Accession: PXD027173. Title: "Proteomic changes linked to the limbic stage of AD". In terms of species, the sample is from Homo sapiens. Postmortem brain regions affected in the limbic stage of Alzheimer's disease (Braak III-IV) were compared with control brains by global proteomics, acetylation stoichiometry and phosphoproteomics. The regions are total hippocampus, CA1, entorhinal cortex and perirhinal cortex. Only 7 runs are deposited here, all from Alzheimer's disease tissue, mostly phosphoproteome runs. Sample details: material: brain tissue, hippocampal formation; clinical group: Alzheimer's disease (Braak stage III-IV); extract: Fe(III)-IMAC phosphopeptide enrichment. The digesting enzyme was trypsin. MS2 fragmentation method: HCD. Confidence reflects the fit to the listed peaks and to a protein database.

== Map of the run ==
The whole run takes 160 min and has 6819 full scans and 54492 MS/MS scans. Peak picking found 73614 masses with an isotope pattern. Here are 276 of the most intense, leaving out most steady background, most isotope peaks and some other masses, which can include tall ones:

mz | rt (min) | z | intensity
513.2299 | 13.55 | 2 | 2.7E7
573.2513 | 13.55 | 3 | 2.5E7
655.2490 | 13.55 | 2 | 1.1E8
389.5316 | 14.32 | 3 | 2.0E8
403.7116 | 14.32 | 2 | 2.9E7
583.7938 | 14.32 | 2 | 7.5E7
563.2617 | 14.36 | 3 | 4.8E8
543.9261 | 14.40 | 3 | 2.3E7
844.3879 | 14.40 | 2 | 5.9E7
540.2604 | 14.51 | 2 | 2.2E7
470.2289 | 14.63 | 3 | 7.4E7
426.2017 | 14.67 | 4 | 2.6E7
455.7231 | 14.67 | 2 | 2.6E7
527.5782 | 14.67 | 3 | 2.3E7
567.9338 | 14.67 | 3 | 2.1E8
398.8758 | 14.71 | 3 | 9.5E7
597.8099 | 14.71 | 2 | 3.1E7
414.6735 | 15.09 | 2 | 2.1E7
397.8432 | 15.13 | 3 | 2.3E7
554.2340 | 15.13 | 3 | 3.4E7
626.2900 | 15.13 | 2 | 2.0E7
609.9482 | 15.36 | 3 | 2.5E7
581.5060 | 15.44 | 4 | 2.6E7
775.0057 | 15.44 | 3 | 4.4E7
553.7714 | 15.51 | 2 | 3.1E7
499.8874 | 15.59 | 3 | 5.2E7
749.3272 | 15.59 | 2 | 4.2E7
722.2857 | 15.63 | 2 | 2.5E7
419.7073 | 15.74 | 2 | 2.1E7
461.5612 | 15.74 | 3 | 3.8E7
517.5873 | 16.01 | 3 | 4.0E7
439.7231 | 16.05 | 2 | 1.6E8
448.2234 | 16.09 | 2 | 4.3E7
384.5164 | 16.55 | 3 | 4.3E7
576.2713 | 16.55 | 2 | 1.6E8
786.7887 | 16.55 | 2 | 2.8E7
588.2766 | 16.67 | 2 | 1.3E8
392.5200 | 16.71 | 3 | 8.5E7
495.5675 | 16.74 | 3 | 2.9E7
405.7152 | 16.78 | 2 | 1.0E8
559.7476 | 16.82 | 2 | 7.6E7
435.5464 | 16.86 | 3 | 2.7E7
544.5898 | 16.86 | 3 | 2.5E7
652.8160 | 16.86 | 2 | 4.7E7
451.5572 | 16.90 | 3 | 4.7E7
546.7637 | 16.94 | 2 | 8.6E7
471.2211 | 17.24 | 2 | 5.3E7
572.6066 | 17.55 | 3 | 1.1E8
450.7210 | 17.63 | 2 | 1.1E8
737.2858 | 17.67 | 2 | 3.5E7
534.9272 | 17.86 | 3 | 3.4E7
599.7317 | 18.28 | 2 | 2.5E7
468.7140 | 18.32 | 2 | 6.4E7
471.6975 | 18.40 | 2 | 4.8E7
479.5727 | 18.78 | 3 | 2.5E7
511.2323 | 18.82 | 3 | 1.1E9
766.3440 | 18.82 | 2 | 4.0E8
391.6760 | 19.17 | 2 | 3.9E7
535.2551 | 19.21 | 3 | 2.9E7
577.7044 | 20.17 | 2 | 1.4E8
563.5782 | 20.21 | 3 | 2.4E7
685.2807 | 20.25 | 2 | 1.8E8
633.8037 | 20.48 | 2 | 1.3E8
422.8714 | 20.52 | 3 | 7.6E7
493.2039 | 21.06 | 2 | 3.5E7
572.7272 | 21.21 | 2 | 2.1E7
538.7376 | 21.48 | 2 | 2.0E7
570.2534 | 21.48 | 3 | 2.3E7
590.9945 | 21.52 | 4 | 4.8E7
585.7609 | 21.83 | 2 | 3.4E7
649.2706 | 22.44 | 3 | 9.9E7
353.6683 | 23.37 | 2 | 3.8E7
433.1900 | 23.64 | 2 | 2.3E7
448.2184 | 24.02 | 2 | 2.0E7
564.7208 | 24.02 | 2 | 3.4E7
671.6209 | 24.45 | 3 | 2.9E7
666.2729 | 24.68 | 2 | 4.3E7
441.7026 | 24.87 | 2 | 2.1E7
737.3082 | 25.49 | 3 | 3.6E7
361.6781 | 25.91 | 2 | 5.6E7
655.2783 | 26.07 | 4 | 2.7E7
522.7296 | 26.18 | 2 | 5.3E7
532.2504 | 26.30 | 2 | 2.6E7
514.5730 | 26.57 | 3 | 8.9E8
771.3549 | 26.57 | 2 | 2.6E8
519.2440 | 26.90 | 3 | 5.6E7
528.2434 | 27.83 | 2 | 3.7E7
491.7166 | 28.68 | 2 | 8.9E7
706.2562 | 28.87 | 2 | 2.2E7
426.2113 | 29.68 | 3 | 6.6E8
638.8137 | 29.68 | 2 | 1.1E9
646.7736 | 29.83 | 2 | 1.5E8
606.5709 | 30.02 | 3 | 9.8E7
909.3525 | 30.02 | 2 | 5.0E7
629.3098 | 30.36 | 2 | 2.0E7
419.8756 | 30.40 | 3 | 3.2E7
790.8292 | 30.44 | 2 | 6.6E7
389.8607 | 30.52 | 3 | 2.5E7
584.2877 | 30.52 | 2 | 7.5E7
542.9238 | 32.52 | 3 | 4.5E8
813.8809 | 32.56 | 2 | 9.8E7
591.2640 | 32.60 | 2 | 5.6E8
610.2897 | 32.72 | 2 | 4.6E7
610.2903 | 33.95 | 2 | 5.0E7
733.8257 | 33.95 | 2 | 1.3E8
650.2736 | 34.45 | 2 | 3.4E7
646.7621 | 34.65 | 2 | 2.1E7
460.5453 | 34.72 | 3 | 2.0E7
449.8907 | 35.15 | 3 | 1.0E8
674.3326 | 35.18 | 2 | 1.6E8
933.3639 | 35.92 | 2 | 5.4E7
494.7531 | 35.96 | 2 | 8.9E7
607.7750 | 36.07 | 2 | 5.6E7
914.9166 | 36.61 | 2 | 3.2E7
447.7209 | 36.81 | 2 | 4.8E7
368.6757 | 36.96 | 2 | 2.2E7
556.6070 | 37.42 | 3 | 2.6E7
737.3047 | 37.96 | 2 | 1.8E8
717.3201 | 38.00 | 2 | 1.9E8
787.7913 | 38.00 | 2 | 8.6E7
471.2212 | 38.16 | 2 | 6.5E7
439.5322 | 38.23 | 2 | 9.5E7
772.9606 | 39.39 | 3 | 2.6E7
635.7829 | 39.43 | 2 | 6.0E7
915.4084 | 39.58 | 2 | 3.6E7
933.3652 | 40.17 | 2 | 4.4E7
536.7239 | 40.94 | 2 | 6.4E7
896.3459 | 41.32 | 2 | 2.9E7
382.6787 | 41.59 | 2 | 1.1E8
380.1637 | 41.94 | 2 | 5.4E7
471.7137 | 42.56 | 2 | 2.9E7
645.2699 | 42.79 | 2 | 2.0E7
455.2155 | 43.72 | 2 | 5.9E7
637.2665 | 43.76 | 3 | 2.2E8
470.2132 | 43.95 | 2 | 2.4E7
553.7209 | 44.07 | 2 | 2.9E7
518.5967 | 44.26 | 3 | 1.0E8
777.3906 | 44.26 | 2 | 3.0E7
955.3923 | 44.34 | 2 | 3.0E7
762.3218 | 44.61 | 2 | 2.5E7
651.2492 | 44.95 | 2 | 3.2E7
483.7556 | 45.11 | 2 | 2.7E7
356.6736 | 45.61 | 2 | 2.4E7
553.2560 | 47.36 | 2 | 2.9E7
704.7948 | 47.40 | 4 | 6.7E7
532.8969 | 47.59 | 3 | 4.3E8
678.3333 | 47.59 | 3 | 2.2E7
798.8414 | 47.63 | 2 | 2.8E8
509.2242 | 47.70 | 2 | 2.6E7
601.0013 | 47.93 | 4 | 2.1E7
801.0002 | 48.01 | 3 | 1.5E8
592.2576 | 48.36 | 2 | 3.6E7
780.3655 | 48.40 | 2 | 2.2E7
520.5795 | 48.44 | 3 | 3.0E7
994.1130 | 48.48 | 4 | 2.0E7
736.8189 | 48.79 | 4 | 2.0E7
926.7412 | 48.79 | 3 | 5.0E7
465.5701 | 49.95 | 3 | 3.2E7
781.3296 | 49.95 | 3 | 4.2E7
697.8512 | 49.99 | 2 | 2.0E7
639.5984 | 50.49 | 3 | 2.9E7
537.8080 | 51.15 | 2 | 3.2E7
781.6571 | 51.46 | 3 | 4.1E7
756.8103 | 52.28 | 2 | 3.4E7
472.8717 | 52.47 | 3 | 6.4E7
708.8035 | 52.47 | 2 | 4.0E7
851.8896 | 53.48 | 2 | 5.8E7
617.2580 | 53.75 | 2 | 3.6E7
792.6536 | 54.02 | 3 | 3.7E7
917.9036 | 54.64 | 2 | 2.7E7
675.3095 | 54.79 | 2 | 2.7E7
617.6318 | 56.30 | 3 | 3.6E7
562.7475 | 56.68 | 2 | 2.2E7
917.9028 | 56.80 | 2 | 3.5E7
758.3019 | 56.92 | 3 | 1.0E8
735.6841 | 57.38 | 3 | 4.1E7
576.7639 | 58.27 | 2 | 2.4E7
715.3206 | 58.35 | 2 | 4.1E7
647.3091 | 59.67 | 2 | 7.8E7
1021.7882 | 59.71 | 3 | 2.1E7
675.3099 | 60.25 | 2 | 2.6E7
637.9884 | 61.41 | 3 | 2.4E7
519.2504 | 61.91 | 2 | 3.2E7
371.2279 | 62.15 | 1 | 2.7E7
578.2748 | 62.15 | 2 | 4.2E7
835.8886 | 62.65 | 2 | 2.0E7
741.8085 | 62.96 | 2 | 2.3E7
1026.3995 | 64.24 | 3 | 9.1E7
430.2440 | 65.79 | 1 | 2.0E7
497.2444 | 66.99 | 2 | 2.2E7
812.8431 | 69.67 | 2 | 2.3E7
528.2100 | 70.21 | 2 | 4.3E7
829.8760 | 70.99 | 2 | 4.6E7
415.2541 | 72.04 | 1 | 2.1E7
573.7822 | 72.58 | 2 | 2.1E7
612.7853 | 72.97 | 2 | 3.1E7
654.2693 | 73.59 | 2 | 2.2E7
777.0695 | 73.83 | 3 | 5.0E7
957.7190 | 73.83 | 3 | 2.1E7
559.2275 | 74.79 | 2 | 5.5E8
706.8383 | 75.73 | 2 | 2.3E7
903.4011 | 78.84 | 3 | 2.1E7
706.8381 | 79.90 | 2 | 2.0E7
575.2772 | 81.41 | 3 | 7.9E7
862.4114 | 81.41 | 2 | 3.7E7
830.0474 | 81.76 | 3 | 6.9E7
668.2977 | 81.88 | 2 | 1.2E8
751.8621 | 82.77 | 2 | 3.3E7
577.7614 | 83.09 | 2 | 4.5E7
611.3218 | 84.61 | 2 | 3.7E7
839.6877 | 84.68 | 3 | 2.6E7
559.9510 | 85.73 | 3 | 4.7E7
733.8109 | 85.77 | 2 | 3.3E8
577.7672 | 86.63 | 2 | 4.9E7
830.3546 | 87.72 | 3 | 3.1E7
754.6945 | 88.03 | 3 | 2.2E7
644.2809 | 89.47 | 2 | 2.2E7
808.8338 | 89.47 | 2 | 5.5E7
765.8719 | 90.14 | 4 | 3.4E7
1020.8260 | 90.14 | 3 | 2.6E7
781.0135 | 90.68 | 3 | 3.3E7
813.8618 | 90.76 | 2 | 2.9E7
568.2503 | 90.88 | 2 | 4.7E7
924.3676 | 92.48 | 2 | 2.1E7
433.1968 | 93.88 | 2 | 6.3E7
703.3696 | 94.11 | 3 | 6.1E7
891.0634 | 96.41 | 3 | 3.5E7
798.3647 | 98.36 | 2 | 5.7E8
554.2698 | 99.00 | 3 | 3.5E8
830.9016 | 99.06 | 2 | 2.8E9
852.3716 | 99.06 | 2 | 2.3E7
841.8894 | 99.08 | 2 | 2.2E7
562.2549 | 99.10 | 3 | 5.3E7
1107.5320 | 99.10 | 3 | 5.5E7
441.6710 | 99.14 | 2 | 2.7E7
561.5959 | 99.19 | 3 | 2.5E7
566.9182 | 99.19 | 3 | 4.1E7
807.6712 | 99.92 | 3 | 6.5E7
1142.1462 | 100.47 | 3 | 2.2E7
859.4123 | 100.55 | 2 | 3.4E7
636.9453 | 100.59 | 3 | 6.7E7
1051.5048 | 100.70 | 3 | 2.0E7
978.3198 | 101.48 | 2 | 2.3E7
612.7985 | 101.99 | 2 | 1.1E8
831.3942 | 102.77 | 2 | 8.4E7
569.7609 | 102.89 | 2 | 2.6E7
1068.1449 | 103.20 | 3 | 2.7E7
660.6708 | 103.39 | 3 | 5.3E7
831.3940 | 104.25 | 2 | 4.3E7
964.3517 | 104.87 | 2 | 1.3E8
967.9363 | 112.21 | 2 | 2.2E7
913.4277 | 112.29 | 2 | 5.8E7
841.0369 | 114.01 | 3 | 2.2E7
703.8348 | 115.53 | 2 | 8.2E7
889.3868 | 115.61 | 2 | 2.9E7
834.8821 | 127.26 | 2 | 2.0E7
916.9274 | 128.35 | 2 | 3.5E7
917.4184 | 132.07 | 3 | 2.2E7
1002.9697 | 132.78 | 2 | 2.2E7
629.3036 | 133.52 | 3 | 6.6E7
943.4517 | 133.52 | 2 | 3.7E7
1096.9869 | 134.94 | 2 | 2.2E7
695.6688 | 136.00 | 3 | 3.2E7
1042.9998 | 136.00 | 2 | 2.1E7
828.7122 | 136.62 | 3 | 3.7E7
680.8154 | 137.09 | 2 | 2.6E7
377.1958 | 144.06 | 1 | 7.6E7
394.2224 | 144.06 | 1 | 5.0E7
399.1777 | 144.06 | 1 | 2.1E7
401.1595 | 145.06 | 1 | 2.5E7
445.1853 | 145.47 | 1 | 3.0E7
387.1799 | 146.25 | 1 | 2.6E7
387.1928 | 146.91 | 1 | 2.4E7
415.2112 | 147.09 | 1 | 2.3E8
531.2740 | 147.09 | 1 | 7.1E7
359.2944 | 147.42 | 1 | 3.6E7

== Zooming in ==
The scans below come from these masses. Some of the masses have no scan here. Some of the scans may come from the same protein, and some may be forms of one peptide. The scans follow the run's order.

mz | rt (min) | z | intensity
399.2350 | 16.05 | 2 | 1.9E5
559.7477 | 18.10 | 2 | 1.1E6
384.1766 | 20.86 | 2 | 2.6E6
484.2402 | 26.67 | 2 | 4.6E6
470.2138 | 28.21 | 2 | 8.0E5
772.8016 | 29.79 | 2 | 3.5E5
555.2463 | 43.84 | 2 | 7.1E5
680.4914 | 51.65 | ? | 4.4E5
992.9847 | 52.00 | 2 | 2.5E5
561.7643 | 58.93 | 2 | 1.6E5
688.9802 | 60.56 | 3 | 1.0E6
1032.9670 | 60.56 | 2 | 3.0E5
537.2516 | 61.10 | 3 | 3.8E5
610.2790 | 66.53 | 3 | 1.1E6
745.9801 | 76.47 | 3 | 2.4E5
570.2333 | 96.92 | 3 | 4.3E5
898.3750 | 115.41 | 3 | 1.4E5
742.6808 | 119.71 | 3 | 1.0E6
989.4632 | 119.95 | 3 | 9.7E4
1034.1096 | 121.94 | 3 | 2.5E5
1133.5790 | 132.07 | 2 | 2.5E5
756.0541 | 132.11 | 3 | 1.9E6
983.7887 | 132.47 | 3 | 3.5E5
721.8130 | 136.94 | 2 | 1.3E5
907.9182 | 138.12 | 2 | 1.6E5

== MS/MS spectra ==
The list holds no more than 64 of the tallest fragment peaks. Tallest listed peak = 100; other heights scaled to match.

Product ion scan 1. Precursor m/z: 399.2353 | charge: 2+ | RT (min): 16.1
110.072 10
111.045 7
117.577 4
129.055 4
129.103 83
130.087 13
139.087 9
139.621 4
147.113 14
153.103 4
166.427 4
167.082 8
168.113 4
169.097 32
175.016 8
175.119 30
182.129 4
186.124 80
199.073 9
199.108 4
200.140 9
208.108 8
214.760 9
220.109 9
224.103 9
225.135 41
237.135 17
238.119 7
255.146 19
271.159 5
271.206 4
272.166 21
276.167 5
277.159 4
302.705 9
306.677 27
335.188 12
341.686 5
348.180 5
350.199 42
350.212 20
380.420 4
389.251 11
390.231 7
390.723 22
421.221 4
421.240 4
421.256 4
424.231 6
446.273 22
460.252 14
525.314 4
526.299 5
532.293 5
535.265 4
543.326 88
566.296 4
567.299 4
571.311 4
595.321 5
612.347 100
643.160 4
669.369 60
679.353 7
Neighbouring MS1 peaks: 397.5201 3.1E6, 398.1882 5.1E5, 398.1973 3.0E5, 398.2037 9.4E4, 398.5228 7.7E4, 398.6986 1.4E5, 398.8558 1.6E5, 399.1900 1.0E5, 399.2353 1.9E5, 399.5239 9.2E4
Ion assignments: y1 = 175.119; y2 = 276.167; y3 = 389.251; y4 = 446.273; y5 = 543.326; y5^2 = 272.166; y6 = 612.347; y6^2 = 306.677; y7 = 669.369; y7^2 = 335.188; b2 = 186.124; b3 = 255.146; y5-H2O = 525.314; y5-NH3 = 526.299; y6-NH3 = 595.321; b2-H2O = 168.113; b2-NH3 = 169.097; b3-H2O = 237.135; b3-NH3 = 238.119; prec-H2O^2 = 390.231; prec-NH3^2 = 390.723; internal S[Dehydrated]P-CO = 139.087; internal S[Dehydrated]P = 167.082; internal GS[Dehydrated]P = 224.103
Suggested sequence: KGS[Dehydrated]PGLTR
Confidence: 90%
From: PEX5-related protein (PEX5L, Q8IYB4)

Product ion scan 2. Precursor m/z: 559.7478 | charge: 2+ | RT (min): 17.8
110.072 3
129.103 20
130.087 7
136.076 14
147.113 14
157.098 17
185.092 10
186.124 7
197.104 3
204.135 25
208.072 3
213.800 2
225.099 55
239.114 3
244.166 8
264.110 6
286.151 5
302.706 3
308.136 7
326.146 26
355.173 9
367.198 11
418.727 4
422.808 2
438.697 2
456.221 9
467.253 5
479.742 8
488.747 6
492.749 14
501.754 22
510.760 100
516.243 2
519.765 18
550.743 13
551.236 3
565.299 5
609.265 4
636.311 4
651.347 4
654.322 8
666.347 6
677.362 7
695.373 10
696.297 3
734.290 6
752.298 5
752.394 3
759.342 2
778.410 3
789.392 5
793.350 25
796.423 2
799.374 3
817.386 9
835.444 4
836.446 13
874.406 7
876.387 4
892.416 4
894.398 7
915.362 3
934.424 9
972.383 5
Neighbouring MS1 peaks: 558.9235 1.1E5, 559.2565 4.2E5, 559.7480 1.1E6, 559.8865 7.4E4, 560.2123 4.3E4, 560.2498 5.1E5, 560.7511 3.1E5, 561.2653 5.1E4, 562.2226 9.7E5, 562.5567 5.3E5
Ion assignments: y1 = 147.113; y2 = 204.135; y3 = 367.198; y5 = 565.299; y6 = 666.347; b2 = 286.151; b6 = 752.298; b7 = 915.362; b8 = 972.383; y1-H2O = 129.103; y1-NH3 = 130.087; y2-H2O = 186.124; b3-H3PO4 = 355.173; b4-H3PO4 = 456.221; b6-H3PO4 = 654.322; b6-H2O = 734.290; b7-H3PO4 = 817.386; b8-H3PO4 = 874.406; prec-H3PO4^2 = 510.760; prec-H2O^2 = 550.743; prec-NH3^2 = 551.236; imm Y = 136.076
Suggested sequence: RES[Phospho]TPTYGK
Confidence: 90%
From: Connector enhancer of kinase suppressor of ras 2 (CNKSR2, Q8WXI2)

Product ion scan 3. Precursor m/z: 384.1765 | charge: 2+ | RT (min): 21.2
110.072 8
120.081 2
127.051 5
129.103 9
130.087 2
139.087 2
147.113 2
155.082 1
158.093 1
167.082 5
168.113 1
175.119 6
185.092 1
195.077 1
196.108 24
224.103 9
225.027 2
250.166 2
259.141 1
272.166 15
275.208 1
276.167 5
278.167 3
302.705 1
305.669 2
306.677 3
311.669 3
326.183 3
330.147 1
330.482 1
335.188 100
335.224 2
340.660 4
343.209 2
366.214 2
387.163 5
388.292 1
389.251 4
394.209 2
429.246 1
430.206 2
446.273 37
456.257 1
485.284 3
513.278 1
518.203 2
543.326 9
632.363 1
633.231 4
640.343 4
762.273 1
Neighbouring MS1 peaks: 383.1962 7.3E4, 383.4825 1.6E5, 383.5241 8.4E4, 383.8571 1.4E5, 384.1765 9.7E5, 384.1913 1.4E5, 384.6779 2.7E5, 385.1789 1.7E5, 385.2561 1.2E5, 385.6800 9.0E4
Against scan 1, this peptide measures about 30.12 Da lighter. Shared peaks include scan 1's y1, y2, y3, y4, y5 and y5^2. Moved by the same mass: scan 1's b3 to 225.027 (b2 here).
Ion assignments: y1 = 175.119; y2 = 276.167; y3 = 389.251; y4 = 446.273; y5 = 543.326; y5^2 = 272.166; b2 = 225.027; y1-NH3 = 158.093; y2-NH3 = 259.141; y4-NH3 = 429.246; y6-H3PO4^2 = 306.677; b2-H3PO4 = 127.051; b3-H3PO4 = 224.103; b5-H3PO4 = 394.209; prec-H3PO4^2 = 335.188; internal PG = 155.082
Suggested sequence: GS[Phospho]PGLTR
Confidence: 99%
From: PEX5-related protein (PEX5L, Q8IYB4)
Further peaks fit a co-eluting peptide: DRDMDELKK, 3+, precursor 383.86. Ions: y1 = 147.113; y2 = 275.208; b3 = 387.163; y3 = 388.292; b4 = 518.203; y5 = 632.363; b5 = 633.231; b6 = 762.273

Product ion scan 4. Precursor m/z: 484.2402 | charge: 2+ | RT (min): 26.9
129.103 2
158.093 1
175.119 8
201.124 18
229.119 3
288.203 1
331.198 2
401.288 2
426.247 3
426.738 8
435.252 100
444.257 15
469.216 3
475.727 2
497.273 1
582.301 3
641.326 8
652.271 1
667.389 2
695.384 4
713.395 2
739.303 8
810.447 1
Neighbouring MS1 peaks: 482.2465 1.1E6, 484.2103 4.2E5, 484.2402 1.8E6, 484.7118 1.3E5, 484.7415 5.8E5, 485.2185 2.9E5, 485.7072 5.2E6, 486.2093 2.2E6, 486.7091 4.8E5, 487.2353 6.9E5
Ion assignments: y1 = 175.119; y2 = 288.203; y3 = 401.288; y1-NH3 = 158.093; y6-H3PO4 = 713.395; b4-H3PO4 = 469.216; b5-H3PO4 = 582.301; b6-H3PO4 = 695.384; prec-H3PO4^2 = 435.252; prec-NH3^2 = 475.727
Suggested sequence: RENS[Phospho]LLR
Confidence: 99%
From: Connector enhancer of kinase suppressor of ras 2 (CNKSR2, Q8WXI2)

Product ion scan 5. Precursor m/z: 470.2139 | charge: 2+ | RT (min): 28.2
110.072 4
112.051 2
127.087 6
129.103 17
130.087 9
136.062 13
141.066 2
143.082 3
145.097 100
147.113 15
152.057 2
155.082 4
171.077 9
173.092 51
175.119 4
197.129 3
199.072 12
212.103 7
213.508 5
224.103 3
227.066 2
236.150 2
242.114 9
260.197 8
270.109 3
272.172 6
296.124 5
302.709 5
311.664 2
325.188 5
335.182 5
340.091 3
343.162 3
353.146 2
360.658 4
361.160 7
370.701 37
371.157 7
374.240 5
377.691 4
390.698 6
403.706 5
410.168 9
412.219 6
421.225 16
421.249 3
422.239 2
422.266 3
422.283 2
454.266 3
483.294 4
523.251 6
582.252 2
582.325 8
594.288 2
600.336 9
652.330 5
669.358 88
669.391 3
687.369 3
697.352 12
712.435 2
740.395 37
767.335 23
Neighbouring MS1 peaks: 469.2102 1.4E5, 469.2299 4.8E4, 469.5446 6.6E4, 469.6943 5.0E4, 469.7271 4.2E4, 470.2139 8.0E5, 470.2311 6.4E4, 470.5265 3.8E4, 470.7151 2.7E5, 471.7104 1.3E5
Ion assignments: y1 = 147.113; y2 = 260.197; y3 = 374.240; y4^2 = 236.150; y5 = 600.336; y6 = 767.335; b2 = 173.092; b3 = 340.091; y1-H2O = 129.103; y1-NH3 = 130.087; y4-NH3 = 454.266; y5-H2O = 582.325; y6-H3PO4 = 669.358; y6-H3PO4^2 = 335.182; y7-H3PO4 = 740.395; y7-H3PO4^2 = 370.701; b2-H2O = 155.082; b3-H3PO4 = 242.114; b4-H3PO4 = 371.157; b6-H3PO4 = 582.252; a2 = 145.097; prec-H3PO4^2 = 421.225; internal PN = 212.103; internal PNL = 325.188
Suggested sequence: TAS[Phospho]EPNLK
Confidence: 99%
From: Histone deacetylase 4 (HDAC4, P56524) (or a close relative)

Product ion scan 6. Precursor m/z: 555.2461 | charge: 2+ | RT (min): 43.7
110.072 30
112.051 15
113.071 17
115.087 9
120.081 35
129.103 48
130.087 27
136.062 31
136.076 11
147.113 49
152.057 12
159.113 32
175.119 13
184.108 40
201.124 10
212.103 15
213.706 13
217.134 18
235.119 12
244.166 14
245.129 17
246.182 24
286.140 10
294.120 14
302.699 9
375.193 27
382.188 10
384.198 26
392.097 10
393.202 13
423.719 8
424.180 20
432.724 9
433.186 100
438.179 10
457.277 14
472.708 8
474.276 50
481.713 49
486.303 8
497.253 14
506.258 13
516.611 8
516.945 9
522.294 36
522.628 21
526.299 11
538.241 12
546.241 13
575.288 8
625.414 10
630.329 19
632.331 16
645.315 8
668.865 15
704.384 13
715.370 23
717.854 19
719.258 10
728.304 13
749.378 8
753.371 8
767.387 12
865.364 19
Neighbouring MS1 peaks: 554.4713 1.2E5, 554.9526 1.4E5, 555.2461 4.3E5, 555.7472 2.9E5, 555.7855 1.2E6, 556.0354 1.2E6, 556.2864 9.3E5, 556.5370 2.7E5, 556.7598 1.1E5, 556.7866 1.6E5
Ion assignments: y1 = 147.113; y2 = 246.182; y4 = 474.276; y6 = 728.304; y7 = 865.364; y7^2 = 433.186; y8^2 = 481.713; b2 = 245.129; b3 = 382.188; y1-H2O = 129.103; y1-NH3 = 130.087; y6-H3PO4 = 630.329; y7-H3PO4 = 767.387; y7-H3PO4^2 = 384.198; y7-H2O^2 = 424.180; y8-H3PO4^2 = 432.724; y8-H2O^2 = 472.708; b5-H3PO4 = 538.241; a2 = 217.134; prec-H3PO4^2 = 506.258; prec-H2O^2 = 546.241; internal PH = 235.119; internal HSS[Phospho] = 392.097; imm H = 110.072; imm F = 120.081
Suggested sequence: FPHSS[Phospho]PMVK
Confidence: 75%
Could also be: FPHS[Phospho]SPMVK, probability 20%
Same sequence; the site is what is uncertain.
From: Diacylglycerol kinase beta (DGKB, Q9Y6T7)

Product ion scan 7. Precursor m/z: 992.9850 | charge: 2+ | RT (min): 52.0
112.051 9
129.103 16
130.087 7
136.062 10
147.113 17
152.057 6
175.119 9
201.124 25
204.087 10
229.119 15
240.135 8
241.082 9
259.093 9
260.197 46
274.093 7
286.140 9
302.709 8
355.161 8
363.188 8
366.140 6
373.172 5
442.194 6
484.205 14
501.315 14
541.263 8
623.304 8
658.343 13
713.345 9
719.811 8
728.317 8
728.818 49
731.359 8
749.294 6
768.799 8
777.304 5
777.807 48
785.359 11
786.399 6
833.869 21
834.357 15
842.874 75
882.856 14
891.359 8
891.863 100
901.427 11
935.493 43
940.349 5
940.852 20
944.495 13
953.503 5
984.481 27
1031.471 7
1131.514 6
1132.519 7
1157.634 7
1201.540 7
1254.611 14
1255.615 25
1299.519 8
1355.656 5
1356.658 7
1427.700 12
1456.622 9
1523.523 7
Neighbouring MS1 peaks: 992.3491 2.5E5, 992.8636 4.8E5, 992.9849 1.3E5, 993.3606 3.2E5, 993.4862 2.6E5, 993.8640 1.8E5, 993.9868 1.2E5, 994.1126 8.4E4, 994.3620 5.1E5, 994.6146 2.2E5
Ion assignments: y1 = 175.119; y4 = 501.315; y11 = 1254.611; y12 = 1355.656; b3 = 286.140; b4 = 373.172; b8 = 731.359; b4-H2O = 355.161; b5-H2O = 442.194; b6-H2O = 541.263; b8-H2O = 713.345; y12+i = 1356.658
Suggested sequence: SPTSSVATPSSTIST[Phospho]PTKR
Confidence: 45%
Could also be: SPTSSVATPSSTIS[Phospho]TPTKR, probability 20%; SPTSSVATPSST[Phospho]ISTPTKR, probability 10%; SPTSSVATPSS[Phospho]TISTPTKR, probability 10%; something else, probability 15%
Same sequence; the site is what is uncertain.
From: Connector enhancer of kinase suppressor of ras 2 (CNKSR2, Q8WXI2)

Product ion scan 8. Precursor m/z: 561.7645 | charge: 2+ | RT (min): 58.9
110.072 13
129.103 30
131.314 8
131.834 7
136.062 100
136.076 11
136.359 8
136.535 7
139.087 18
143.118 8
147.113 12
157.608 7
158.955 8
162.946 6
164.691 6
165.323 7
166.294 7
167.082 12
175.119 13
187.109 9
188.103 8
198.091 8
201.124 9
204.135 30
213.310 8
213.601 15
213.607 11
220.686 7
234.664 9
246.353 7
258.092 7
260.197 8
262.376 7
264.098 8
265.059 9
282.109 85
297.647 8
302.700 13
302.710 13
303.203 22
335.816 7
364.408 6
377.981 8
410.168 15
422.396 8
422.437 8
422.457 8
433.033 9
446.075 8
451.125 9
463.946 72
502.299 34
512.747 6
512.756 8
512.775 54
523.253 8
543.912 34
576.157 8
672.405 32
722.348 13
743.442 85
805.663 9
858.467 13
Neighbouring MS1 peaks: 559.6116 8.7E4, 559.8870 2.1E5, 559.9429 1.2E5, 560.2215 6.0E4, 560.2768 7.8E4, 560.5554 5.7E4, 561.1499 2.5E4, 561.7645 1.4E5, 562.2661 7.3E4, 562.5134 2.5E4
Ion assignments: y1 = 147.113; y2 = 204.135; y3 = 303.203; y6 = 502.299; y8 = 672.405; y9 = 743.442; y10 = 858.467; b2 = 265.059; b4 = 451.125; y1-H2O = 129.103; y2-NH3 = 187.109; b2-H3PO4 = 167.082; b3-H3PO4 = 282.109; b5-H3PO4 = 410.168; b6-H3PO4 = 523.253; b9-H3PO4 = 722.348; prec-H3PO4^2 = 512.775
Suggested sequence: S[Phospho]PDAGLGAAVGK
Confidence: 99%
From: Sorting nexin-4 (SNX4, O95219)

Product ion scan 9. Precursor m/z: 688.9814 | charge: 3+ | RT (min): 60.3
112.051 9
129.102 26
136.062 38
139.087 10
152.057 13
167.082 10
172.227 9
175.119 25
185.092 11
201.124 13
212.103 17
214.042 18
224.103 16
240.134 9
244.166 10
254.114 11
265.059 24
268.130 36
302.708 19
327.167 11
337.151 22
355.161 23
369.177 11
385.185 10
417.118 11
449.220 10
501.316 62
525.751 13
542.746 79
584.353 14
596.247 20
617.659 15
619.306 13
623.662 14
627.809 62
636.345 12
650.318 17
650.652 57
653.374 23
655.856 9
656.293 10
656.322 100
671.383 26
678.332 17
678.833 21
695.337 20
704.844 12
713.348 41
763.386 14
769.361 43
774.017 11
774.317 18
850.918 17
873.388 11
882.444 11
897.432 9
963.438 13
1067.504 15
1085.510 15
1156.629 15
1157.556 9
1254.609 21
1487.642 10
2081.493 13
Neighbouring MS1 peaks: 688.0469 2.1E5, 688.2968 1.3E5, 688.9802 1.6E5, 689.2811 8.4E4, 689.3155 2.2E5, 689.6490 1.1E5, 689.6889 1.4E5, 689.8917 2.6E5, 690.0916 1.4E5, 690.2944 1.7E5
Ion assignments: y1 = 175.119; y4 = 501.316; y6 = 769.361; y6^2 = 385.185; y7 = 882.444; y10 = 1157.556; y11 = 1254.609; y11^2 = 627.809; y12^2 = 678.332; y14^2 = 763.386; b2 = 265.059; y5-H3PO4 = 584.353; y6-H3PO4 = 671.383; y11-H3PO4 = 1156.629; y13-H2O^2 = 704.844; b2-H3PO4 = 167.082; b3-H3PO4 = 268.130; b4-H3PO4 = 355.161; b8-H3PO4 = 713.348; b10-H3PO4 = 897.432; b12-H3PO4 = 1085.510; prec-H3PO4^3 = 656.322; internal PS = 185.092; internal IS = 201.124; y12^2+i = 678.833
Suggested sequence: S[Phospho]PTSSVATPSSTIST[Phospho]PTKR
Confidence: 90%
From: Connector enhancer of kinase suppressor of ras 2 (CNKSR2, Q8WXI2)

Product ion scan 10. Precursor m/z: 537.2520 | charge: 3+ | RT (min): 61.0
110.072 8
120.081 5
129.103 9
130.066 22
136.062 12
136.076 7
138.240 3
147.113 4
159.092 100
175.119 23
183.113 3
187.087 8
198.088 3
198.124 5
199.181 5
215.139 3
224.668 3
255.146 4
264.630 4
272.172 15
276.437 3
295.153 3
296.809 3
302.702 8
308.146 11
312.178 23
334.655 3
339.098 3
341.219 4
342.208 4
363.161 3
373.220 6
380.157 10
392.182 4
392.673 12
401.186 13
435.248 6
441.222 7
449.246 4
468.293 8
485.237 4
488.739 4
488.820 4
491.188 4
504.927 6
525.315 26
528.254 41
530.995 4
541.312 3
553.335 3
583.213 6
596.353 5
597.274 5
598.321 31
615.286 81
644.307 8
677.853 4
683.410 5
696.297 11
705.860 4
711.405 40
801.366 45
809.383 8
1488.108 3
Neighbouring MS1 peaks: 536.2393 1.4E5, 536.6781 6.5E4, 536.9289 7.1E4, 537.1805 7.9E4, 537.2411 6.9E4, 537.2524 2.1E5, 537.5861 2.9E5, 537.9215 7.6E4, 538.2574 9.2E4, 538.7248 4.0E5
Ion assignments: y1 = 175.119; y2 = 312.178; y3 = 441.222; y4 = 528.254; y4^2 = 264.630; y5 = 615.286; y5^2 = 308.146; y6 = 801.366; y6^2 = 401.186; b5 = 583.213; b6 = 696.297; b7 = 809.383; y2-NH3 = 295.153; y5-H2O = 597.274; y6-H2O^2 = 392.182; y6-NH3^2 = 392.673; y12-H3PO4^2 = 705.860; b5-H3PO4 = 485.237; b6-H3PO4 = 598.321; b7-H3PO4 = 711.405; b8-H3PO4^2 = 449.246; imm H = 110.072; imm W = 159.092
Suggested sequence: TGS[Phospho]KELLWSSEHR
Confidence: 85%
Could also be: T[Phospho]GSKELLWSSEHR, probability 10%
Same sequence; the site is what is uncertain.
From: PEX5-related protein (PEX5L, Q8IYB4)

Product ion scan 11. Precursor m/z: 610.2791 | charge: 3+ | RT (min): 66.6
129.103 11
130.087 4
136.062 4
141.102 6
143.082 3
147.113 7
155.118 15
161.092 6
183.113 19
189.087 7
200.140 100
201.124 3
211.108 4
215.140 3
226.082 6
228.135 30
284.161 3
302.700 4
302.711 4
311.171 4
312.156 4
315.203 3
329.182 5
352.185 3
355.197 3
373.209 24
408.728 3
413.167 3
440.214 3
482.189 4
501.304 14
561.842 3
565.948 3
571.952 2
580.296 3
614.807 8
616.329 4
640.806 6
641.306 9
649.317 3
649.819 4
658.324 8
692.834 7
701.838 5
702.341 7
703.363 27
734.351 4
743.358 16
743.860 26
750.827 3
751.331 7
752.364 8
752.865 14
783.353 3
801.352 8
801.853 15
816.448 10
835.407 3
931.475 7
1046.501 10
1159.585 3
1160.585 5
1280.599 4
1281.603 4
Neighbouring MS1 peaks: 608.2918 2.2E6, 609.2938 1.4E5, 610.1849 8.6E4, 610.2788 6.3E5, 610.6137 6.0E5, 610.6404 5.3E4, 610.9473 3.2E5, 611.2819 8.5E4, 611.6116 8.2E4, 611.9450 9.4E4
Ion assignments: no assignments
Suggested sequence: not identified

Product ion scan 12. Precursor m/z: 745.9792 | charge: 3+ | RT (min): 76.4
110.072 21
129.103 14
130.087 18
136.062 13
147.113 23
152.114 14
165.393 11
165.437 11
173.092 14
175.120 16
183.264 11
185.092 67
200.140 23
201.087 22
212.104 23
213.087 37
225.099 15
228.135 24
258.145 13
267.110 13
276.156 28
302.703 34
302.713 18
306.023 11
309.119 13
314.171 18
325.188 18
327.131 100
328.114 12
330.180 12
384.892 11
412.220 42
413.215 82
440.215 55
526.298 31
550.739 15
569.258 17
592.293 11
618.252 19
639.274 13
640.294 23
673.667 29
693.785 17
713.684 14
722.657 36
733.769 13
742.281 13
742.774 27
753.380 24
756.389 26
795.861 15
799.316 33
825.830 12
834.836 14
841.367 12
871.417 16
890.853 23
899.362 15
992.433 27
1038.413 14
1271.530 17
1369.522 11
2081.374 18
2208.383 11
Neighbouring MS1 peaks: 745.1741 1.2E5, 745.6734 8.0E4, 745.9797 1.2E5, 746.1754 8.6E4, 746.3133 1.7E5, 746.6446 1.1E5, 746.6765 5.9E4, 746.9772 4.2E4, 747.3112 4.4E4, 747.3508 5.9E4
Ion assignments: y1 = 147.113; y2 = 276.156; y3 = 413.215; y4 = 526.298; y6 = 756.389; y7 = 871.417; y8 = 1038.413; y11 = 1369.522; y12^2 = 742.281; b2 = 213.087; b3 = 327.131; b4 = 440.215; b5 = 569.258; b6 = 640.294; b7 = 753.380; y1-H2O = 129.103; y1-NH3 = 130.087; y2-H2O = 258.145; y9-H3PO4^2 = 550.739; y11-H3PO4 = 1271.530; y12-NH3^2 = 733.769; y14-NH3^2 = 825.830; b3-H2O = 309.119; a2 = 185.092; a4 = 412.220; internal EA-CO = 173.092; internal NI-CO = 200.140; internal EA = 201.087; internal PN = 212.104; internal NI = 228.135; internal HE = 267.110; internal IEA = 314.171; internal PNI = 325.188; imm H = 110.072
Suggested sequence: DPNIEALNGNC[Carbamidomethyl]S[Phospho]DTEIHEK
Confidence: 99%
From: Fasciculation and elongation protein zeta-1 (FEZ1, Q99689)

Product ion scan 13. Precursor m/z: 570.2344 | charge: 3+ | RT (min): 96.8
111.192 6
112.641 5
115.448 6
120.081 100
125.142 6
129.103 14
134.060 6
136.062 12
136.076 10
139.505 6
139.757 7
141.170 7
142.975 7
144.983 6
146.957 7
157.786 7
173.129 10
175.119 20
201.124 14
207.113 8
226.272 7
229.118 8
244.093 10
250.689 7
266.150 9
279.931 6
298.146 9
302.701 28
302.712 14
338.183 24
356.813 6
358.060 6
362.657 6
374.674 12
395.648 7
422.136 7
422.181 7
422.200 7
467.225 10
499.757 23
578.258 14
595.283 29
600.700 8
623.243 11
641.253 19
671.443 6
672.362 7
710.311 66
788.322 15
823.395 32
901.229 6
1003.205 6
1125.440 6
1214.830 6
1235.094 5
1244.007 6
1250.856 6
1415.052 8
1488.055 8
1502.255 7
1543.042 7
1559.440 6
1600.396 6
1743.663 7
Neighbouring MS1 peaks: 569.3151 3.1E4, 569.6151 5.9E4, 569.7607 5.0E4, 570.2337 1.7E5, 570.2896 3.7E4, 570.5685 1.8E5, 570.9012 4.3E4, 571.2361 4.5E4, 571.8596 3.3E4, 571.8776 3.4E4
Ion assignments: y1 = 175.119; y2 = 338.183; y3 = 467.225; y4 = 595.283; y4^2 = 298.146; y5 = 710.311; y6 = 823.395; y4-NH3 = 578.258; b7-H3PO4 = 641.253; b8-H3PO4 = 788.322; internal LD-CO = 201.124; internal LD = 229.118; internal DQ = 244.093; imm F = 120.081; imm Y = 136.076
Suggested sequence: GSES[Phospho]PNSFLDQEYR
Confidence: 80%
Could also be: GSESPNS[Phospho]FLDQEYR, probability 10%; GS[Phospho]ESPNSFLDQEYR, probability 5%
Same sequence; the site is what is uncertain.
From: Connector enhancer of kinase suppressor of ras 2 (CNKSR2, Q8WXI2)

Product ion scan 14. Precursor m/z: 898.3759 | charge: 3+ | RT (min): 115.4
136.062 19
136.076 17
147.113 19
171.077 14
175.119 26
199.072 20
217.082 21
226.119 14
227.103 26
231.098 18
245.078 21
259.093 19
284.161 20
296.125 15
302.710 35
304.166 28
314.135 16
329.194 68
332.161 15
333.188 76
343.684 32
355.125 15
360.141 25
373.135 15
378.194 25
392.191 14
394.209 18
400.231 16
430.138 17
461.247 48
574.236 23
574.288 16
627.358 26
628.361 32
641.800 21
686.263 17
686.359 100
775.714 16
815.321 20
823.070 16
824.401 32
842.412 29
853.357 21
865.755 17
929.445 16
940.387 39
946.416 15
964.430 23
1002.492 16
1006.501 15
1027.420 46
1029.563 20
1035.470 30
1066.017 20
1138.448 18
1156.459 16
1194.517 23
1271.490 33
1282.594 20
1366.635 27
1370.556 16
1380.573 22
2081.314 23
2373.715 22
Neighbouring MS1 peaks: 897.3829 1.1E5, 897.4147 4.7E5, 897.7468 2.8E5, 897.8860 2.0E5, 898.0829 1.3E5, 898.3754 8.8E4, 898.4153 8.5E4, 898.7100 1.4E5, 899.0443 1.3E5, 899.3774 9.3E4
Ion assignments: y1 = 175.119; y3 = 333.188; y4 = 461.247; y6 = 686.359; y6^2 = 343.684; y7 = 853.357; y8 = 940.387; y9 = 1027.420; y10 = 1156.459; y11 = 1271.490; y12 = 1370.556; b2 = 217.082; b9 = 964.430; b11 = 1194.517; y7-H3PO4^2 = 378.194; y8-H3PO4 = 842.412; y9-H3PO4 = 929.445; y10-H2O = 1138.448; b2-H2O = 199.072; b4-H2O = 373.135; b7-H2O = 686.263; b9-H2O = 946.416; internal PQ = 226.119; internal PE = 227.103; internal TE = 231.098; internal DE = 245.078; internal EE = 259.093; internal SPE-H2O = 296.125; internal SPE = 314.135; internal TEE = 360.141; internal PESFI = 574.288
Suggested sequence: ESSSPESFITEEVDESSS[Phospho]PQQGTR
Confidence: 99%
From: E3 ubiquitin-protein ligase MGRN1 (MGRN1, O60291)

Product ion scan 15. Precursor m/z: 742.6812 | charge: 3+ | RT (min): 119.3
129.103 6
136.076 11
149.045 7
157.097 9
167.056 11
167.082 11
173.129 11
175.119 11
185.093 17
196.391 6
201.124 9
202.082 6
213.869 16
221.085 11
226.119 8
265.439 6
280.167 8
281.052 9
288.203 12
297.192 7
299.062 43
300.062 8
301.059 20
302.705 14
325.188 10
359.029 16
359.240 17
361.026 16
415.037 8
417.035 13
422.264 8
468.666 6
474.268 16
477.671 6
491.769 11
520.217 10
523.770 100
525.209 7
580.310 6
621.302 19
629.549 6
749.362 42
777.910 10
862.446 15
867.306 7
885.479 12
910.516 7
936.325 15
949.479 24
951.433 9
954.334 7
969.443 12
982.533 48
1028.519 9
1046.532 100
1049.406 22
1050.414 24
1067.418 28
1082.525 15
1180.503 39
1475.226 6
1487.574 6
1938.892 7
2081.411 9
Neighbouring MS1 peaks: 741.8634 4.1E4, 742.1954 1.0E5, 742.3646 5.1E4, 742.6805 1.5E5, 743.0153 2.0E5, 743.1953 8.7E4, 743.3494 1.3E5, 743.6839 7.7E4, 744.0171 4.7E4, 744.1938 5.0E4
Ion assignments: y1 = 175.119; y2 = 288.203; y3 = 359.240; y4 = 474.268; y5 = 621.302; y6 = 749.362; y7 = 862.446; y8 = 949.479; y9 = 1046.532; y9^2 = 523.770; y10^2 = 580.310; b2 = 202.082; b7 = 867.306; b8 = 954.334; b8^2 = 477.671; b9 = 1067.418; b10 = 1180.503; y8-CH4SO = 885.479; y9-CH4SO = 982.533; y9-H2O = 1028.519; y9-CH4SO^2 = 491.769; b8-H2O = 936.325; b8-H2O^2 = 468.666; b9-H3PO4 = 969.443; b9-H2O = 1049.406; b9-H2O^2 = 525.209; b10-H3PO4 = 1082.525; internal PS-CO = 157.097; internal PS-H2O = 167.082; internal SL-CO = 173.129; internal PS = 185.093; internal SL = 201.124; imm Y = 136.076; b9-H2O+i = 1050.414
Suggested sequence: SNS[Phospho]PTHYSLLPSLQM[Oxidation]DALR
Confidence: 85%
Could also be: SNSPT[Phospho]HYSLLPSLQM[Oxidation]DALR, probability 15%
Same sequence; the site is what is uncertain.
From: Connector enhancer of kinase suppressor of ras 2 (CNKSR2, Q8WXI2)

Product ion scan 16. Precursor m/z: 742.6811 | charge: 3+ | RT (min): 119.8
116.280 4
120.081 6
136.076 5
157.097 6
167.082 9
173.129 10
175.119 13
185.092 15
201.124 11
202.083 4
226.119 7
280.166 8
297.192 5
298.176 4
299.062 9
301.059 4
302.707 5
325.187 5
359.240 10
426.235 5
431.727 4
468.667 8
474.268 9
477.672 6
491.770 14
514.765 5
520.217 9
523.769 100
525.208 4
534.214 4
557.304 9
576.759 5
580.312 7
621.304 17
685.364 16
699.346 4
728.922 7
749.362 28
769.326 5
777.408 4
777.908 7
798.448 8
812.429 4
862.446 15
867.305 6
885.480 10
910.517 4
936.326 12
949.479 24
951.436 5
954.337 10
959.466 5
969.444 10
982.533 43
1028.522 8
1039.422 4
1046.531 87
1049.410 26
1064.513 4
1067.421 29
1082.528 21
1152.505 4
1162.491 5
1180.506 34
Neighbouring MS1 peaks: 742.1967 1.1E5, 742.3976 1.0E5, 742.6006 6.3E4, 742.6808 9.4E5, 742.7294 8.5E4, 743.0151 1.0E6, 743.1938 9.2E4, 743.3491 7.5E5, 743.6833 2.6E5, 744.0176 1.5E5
Same precursor as scan 15. Shared peaks include scan 15's y4, y5, y6, y7, y8, y9, y9^2 and y10^2.
Ion assignments: y1 = 175.119; y3 = 359.240; y4 = 474.268; y5 = 621.304; y6 = 749.362; y7 = 862.446; y7^2 = 431.727; y8 = 949.479; y9 = 1046.531; y9^2 = 523.769; y10^2 = 580.312; b2 = 202.083; b7 = 867.305; b8 = 954.337; b8^2 = 477.672; b9 = 1067.421; b9^2 = 534.214; b10 = 1180.506; y5-CH4SO = 557.304; y6-CH4SO = 685.364; y7-CH4SO = 798.448; y8-CH4SO = 885.480; y9-CH4SO = 982.533; y9-H2O = 1028.522; y9-CH4SO^2 = 491.770; y9-H2O^2 = 514.765; b7-H3PO4 = 769.326; b8-H2O = 936.326; b8-H2O^2 = 468.667; b9-H3PO4 = 969.444; b9-H2O = 1049.410; b9-H2O^2 = 525.208; b10-H3PO4 = 1082.528; b10-H2O = 1162.491; a9 = 1039.422; a10 = 1152.505; internal PS-CO = 157.097; internal PS-H2O = 167.082; internal SL-CO = 173.129; internal PS = 185.092; internal SL = 201.124; internal LPS-H2O = 280.166; internal LPS = 298.176; internal PSLQ = 426.235; internal PTHYSL = 699.346; imm Y = 136.076
Suggested sequence: SNS[Phospho]PTHYSLLPSLQM[Oxidation]DALR
Confidence: 85%
Could also be: SNSPT[Phospho]HYSLLPSLQM[Oxidation]DALR, probability 15%
Same sequence; the site is what is uncertain.
From: Connector enhancer of kinase suppressor of ras 2 (CNKSR2, Q8WXI2)

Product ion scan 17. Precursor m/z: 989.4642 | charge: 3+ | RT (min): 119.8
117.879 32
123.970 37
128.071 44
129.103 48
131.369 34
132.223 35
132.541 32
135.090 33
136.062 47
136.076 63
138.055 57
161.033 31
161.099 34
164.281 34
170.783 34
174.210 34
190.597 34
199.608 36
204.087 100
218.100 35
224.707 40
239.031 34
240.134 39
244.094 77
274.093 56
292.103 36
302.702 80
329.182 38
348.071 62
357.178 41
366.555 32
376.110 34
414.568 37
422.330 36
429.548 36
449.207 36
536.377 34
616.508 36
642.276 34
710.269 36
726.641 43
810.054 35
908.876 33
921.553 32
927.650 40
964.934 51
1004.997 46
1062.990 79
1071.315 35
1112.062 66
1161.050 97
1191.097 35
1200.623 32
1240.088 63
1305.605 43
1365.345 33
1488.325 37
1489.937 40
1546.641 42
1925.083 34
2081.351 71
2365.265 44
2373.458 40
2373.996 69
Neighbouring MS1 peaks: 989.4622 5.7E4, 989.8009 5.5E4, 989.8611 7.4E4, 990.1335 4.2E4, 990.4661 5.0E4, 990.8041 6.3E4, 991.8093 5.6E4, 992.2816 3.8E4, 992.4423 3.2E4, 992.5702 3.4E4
Ion assignments: y17^2 = 1062.990; y19^2 = 1161.050; y21^2 = 1240.088; y22^2 = 1305.605; b2 = 244.094; b3 = 357.178; y1-H2O = 129.103; y19-H3PO4^2 = 1112.062; y21-H3PO4^2 = 1191.097; a3 = 329.182; imm Y = 136.076
Suggested sequence: QDIMGTPVPETTLYHTFQQSS[Phospho]LQHK
Confidence: 30%
Could also be: QDIMGTPVPETTLYHTFQQS[Phospho]SLQHK, probability 20%; QDIMGTPVPETTLYHT[Phospho]FQQSSLQHK, probability 5%; something else, probability 45%
Same sequence; the site is what is uncertain.
From: Connector enhancer of kinase suppressor of ras 2 (CNKSR2, Q8WXI2), if the peptide is right

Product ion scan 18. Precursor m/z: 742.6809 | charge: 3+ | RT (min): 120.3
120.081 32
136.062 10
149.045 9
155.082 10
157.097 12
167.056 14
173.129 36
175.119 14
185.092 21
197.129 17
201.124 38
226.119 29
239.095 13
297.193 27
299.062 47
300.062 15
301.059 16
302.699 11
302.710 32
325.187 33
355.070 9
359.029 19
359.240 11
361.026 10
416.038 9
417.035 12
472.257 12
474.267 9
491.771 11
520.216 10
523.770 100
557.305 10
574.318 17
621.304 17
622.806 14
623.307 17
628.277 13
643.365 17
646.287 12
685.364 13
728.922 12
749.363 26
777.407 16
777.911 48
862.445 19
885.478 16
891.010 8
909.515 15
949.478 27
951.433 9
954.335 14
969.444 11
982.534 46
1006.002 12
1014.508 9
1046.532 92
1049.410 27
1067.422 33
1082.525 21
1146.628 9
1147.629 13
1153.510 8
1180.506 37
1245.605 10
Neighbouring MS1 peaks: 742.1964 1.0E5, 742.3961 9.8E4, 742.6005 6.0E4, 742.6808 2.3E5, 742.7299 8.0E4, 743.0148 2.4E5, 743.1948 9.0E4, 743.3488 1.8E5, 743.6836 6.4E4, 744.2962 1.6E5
The same precursor as scan 16. Recurring here: that scan's y3, y4, y5, y6, y7, y8, y9 and y9^2.
Ion assignments: y1 = 175.119; y3 = 359.240; y4 = 474.267; y5 = 621.304; y6 = 749.363; y7 = 862.445; y8 = 949.478; y9 = 1046.532; y9^2 = 523.770; b8 = 954.335; b9 = 1067.422; b10 = 1180.506; y5-CH4SO = 557.305; y6-CH4SO = 685.364; y8-CH4SO = 885.478; y9-CH4SO = 982.534; y9-CH4SO^2 = 491.771; b9-H3PO4 = 969.444; b9-H2O = 1049.410; b10-H3PO4 = 1082.525
Suggested sequence: SNS[Phospho]PTHYSLLPSLQM[Oxidation]DALR
Confidence: 60%
Could also be: S[Phospho]NSPTHYSLLPSLQM[Oxidation]DALR, probability 25%; SNSPT[Phospho]HYSLLPSLQM[Oxidation]DALR, probability 10%
Same sequence; the site is what is uncertain.
From: Connector enhancer of kinase suppressor of ras 2 (CNKSR2, Q8WXI2)

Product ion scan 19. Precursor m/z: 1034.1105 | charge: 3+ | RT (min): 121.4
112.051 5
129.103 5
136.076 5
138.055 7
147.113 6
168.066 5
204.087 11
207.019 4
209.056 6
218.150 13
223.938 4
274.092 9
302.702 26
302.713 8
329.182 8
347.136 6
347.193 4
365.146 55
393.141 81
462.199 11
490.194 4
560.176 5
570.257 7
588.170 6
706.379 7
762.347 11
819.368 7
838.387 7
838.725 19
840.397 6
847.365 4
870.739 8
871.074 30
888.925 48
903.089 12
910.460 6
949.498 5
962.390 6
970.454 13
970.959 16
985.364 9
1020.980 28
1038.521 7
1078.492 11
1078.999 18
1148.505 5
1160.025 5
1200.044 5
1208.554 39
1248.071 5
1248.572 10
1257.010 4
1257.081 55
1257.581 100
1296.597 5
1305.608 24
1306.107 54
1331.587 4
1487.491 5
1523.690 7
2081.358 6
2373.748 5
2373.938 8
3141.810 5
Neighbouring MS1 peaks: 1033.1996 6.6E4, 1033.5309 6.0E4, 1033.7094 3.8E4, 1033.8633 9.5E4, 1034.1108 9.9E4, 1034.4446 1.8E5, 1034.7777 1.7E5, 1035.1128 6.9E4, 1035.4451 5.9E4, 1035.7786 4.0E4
Ion assignments: y1 = 147.113; y2 = 218.150; y3 = 347.193; y6 = 706.379; y14 = 1523.690; y14^2 = 762.347; y15^2 = 840.397; y16^2 = 888.925; y17^2 = 970.454; y18^2 = 1020.980; y19^2 = 1078.492; y20^2 = 1160.025; y21^2 = 1208.554; y22^2 = 1257.081; y23^2 = 1305.608; y24^3 = 903.089; b5 = 588.170; y1-H2O = 129.103; y3-H2O = 329.182; y21-NH3^2 = 1200.044; y22-H2O^2 = 1248.071; y22-NH3^2 = 1248.572; y23-H2O^2 = 1296.597; b2-H2O = 209.056; b4-H3PO4 = 393.141; b5-H3PO4 = 490.194; b8-H3PO4 = 847.365; b9-H3PO4 = 962.390; a5 = 560.176; internal PPPYD = 570.257; imm Y = 136.076; y17^2+i = 970.959; y19^2+i = 1078.999; y22^2+i = 1257.581; y23^2+i = 1306.107
Suggested sequence: [Gln->pyro-Glu]-QDS[Phospho]PPPPYDTYPRPPSMSC[Carbamidomethyl]ASPYVEAK
Confidence: 99%
From: Connector enhancer of kinase suppressor of ras 2 (CNKSR2, Q8WXI2)

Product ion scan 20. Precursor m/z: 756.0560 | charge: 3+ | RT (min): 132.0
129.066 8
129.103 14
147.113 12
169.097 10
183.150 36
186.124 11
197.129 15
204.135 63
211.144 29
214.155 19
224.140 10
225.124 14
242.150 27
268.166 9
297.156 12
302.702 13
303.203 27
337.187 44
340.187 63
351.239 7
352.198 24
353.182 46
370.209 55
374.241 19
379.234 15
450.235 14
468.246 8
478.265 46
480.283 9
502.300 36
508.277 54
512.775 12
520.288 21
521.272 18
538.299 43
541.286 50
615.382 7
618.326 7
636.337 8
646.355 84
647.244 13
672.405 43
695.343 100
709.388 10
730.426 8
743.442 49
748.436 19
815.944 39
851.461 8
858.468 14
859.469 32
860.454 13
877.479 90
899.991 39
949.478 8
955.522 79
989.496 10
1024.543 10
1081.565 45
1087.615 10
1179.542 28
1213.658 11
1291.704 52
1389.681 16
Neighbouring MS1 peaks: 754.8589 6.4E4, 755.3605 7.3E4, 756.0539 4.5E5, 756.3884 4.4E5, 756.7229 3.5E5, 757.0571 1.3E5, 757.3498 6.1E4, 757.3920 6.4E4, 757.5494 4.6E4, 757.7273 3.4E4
Compared with scan 8, the neutral mass is about 1143.63 Da heavier. Recurring here: scan 8's y1, y2, y3, y6, y8, y9 and y10.
Ion assignments: y1 = 147.113; y2 = 204.135; y3 = 303.203; y4 = 374.241; y6 = 502.300; y7 = 615.382; y8 = 672.405; y9 = 743.442; y10 = 858.468; y11 = 955.522; y11^2 = 478.265; y13 = 1179.542; y15 = 1389.681; y15^2 = 695.343; b2 = 242.150; b3 = 370.209; b5 = 538.299; b7 = 748.436; b8 = 877.479; b10 = 1087.615; y1-H2O = 129.103; y2-H2O = 186.124; y12-H3PO4 = 1024.543; y12-H3PO4^2 = 512.775; y13-H3PO4 = 1081.565; y13-H3PO4^2 = 541.286; y15-H3PO4 = 1291.704; y15-H3PO4^2 = 646.355; y18-H3PO4^2 = 815.944; y19-H3PO4^2 = 851.461; y20-H3PO4^2 = 899.991; b2-H2O = 224.140; b2-NH3 = 225.124; b3-H2O = 352.198; b3-NH3 = 353.182; b4-NH3 = 450.235; b5-H2O = 520.288; b5-NH3 = 521.272; b6-NH3 = 618.326; b7-H2O = 730.426; b8-H2O = 859.469; b8-NH3 = 860.454; b12-H3PO4 = 1213.658; a2 = 214.155; internal AG = 129.066; internal PA = 169.097; internal PL-CO = 183.150; internal PL = 211.144; internal PLG = 268.166; internal QPA = 297.156; internal PLE = 340.187; internal PAPL = 379.234; internal PAPLE = 508.277; internal PLGS[Phospho]PD = 647.244
Suggested sequence: QLQPAPLEPLGS[Phospho]PDAGLGAAVGK
Confidence: 99%
From: Sorting nexin-4 (SNX4, O95219)

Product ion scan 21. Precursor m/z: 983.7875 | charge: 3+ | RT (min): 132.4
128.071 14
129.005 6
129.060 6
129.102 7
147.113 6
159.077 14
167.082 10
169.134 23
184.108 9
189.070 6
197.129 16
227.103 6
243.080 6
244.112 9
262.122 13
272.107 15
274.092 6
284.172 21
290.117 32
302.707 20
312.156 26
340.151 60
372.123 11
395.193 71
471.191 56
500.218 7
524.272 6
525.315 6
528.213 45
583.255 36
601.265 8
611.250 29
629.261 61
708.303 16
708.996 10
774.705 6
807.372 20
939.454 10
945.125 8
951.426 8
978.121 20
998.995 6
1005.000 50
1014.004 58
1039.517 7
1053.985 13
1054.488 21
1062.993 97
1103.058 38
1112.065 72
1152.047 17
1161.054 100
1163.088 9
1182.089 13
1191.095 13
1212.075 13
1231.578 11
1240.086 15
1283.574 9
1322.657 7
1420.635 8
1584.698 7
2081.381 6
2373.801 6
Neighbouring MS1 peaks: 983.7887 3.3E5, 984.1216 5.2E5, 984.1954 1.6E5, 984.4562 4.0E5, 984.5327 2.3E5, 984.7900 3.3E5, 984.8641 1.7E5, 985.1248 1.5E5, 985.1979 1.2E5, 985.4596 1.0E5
Ion assignments: y1 = 147.113; y2 = 284.172; y4 = 525.315; y10 = 1283.574; y11 = 1420.635; y17^2 = 1062.993; y19^2 = 1161.054; y21^2 = 1240.086; b3 = 340.151; b4 = 471.191; b5 = 528.213; b6 = 629.261; y1-H2O = 129.102; y9-NH3^2 = 583.255; y11-H3PO4 = 1322.657; y17-H3PO4^2 = 1014.004; y17-H2O^2 = 1053.985; y17-NH3^2 = 1054.488; y19-H3PO4^2 = 1112.065; y19-H2O^2 = 1152.047; y21-H3PO4^2 = 1191.095; y21-NH3^2 = 1231.578; b6-H2O = 611.250; b7-H2O = 708.303; b8-H2O = 807.372; a3 = 312.156; a5 = 500.218; a6 = 601.265; prec-NH3^3 = 978.121; internal GT = 159.077; internal PV-CO = 169.134; internal MG = 189.070; internal PV = 197.129; internal PE = 227.103; internal MGT-H2O = 272.107; internal MGT = 290.117; internal PVPET = 524.272
Suggested sequence: [Gln->pyro-Glu]-QDIMGTPVPETTLYHTFQQSS[Phospho]LQHK
Confidence: 50%
Could also be: [Gln->pyro-Glu]-QDIMGTPVPETTLYHTFQQS[Phospho]SLQHK, probability 35%; something else, probability 15%
Same sequence; the site is what is uncertain.
From: Connector enhancer of kinase suppressor of ras 2 (CNKSR2, Q8WXI2)

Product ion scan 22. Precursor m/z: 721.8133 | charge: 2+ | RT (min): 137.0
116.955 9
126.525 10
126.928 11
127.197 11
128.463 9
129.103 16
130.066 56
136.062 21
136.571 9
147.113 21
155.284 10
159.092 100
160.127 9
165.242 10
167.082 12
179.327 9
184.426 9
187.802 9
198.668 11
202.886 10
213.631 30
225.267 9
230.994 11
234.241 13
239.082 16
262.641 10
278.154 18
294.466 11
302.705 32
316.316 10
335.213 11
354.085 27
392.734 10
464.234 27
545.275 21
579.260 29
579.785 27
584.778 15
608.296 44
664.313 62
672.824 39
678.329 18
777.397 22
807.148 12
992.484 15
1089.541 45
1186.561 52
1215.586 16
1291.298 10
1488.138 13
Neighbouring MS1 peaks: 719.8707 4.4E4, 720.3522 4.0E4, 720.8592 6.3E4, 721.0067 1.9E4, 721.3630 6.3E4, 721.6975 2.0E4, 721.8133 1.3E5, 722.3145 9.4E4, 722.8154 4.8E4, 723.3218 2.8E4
Ion assignments: y1 = 147.113; y2 = 278.154; y3 = 464.234; y4 = 579.260; y5 = 678.329; y6 = 777.397; y8 = 992.484; y9 = 1089.541; y9^2 = 545.275; b2 = 354.085; y1-H2O = 129.103; y10-H3PO4^2 = 579.785; prec-H3PO4^2 = 672.824; imm W = 159.092
Suggested sequence: WS[Phospho]PSQVVDWMK
Confidence: 99%
From: Connector enhancer of kinase suppressor of ras 2 (CNKSR2, Q8WXI2)

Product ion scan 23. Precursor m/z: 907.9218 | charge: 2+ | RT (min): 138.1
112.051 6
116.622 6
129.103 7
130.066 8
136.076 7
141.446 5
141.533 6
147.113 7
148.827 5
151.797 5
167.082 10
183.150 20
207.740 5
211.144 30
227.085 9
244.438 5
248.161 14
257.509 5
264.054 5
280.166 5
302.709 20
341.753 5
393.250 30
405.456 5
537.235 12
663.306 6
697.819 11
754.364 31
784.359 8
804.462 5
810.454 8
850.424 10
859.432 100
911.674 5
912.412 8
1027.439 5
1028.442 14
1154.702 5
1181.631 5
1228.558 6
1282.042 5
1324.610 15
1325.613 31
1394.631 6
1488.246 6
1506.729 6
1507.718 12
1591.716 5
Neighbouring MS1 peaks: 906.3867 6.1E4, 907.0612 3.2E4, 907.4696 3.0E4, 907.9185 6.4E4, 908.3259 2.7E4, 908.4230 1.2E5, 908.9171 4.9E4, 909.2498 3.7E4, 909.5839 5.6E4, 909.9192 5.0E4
Ion assignments: y1 = 147.113; y2 = 248.161; y4 = 537.235; y7 = 912.412; y8 = 1027.439; y11 = 1324.610; b2 = 211.144; y1-H2O = 129.103; y13-H3PO4 = 1506.729; b4-H3PO4 = 393.250; a2 = 183.150
Suggested sequence: PLLS[Phospho]PSIDDFLC[Carbamidomethyl]ETK
Confidence: 98%
From: PEX5-related protein (PEX5L, Q8IYB4)

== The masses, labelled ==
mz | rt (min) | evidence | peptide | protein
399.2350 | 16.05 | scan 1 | KGS[Dehydrated]PGLTR | PEX5L
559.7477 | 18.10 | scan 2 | RES[Phospho]TPTYGK | CNKSR2
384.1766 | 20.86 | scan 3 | GS[Phospho]PGLTR | PEX5L
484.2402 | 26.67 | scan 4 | RENS[Phospho]LLR | CNKSR2
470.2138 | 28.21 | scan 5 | TAS[Phospho]EPNLK | HDAC4 (or a close relative)
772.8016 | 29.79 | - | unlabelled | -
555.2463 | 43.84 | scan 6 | FPHSS[Phospho]PMVK (site uncertain) | DGKB
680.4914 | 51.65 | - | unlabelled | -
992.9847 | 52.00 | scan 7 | SPTSSVATPSSTIST[Phospho]PTKR (site uncertain) | CNKSR2
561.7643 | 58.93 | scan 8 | S[Phospho]PDAGLGAAVGK | SNX4
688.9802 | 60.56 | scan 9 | S[Phospho]PTSSVATPSSTIST[Phospho]PTKR | CNKSR2
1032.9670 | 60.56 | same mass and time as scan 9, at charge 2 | S[Phospho]PTSSVATPSSTIST[Phospho]PTKR | CNKSR2
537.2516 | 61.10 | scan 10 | TGS[Phospho]KELLWSSEHR (site uncertain) | PEX5L
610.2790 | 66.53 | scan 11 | unlabelled | -
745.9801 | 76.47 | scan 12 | DPNIEALNGNC[Carbamidomethyl]S[Phospho]DTEIHEK | FEZ1
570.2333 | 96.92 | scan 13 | GSES[Phospho]PNSFLDQEYR (site uncertain) | CNKSR2
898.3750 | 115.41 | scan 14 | ESSSPESFITEEVDESSS[Phospho]PQQGTR | MGRN1
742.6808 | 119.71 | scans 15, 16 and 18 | SNS[Phospho]PTHYSLLPSLQM[Oxidation]DALR (site uncertain) | CNKSR2
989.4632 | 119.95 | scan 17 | QDIMGTPVPETTLYHTFQQSS[Phospho]LQHK (only a guess) | CNKSR2, if the peptide is right
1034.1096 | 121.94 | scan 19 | [Gln->pyro-Glu]-QDS[Phospho]PPPPYDTYPRPPSMSC[Carbamidomethyl]ASPYVEAK | CNKSR2
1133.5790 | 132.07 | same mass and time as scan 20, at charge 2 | QLQPAPLEPLGS[Phospho]PDAGLGAAVGK | SNX4
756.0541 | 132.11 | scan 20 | QLQPAPLEPLGS[Phospho]PDAGLGAAVGK | SNX4
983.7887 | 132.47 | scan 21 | [Gln->pyro-Glu]-QDIMGTPVPETTLYHTFQQSS[Phospho]LQHK (site uncertain) | CNKSR2
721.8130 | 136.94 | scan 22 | WS[Phospho]PSQVVDWMK | CNKSR2
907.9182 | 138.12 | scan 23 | PLLS[Phospho]PSIDDFLC[Carbamidomethyl]ETK | PEX5L

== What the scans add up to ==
- Scans 1, 3, 10 and 23: 4 peptides of PEX5-related protein (PEX5L, Q8IYB4). These scans cover residues 76-90, 203-215 and 435-442 of its 626 residues.
- Scans 2, 4, 7, 9, 13, 15, 16, 18, 19, 21 and 22: 8 peptides of Connector enhancer of kinase suppressor of ras 2 (CNKSR2, Q8WXI2). These scans cover residues 11-21, 325-343, 387-400, 428-436, 464-470, 503-546 and 700-726 of its 1034 residues. Scan 17 may belong here too.
- Scans 8 and 20: 2 peptides of Sorting nexin-4 (SNX4, O95219). These scans cover residues 11-33 of its 450 residues.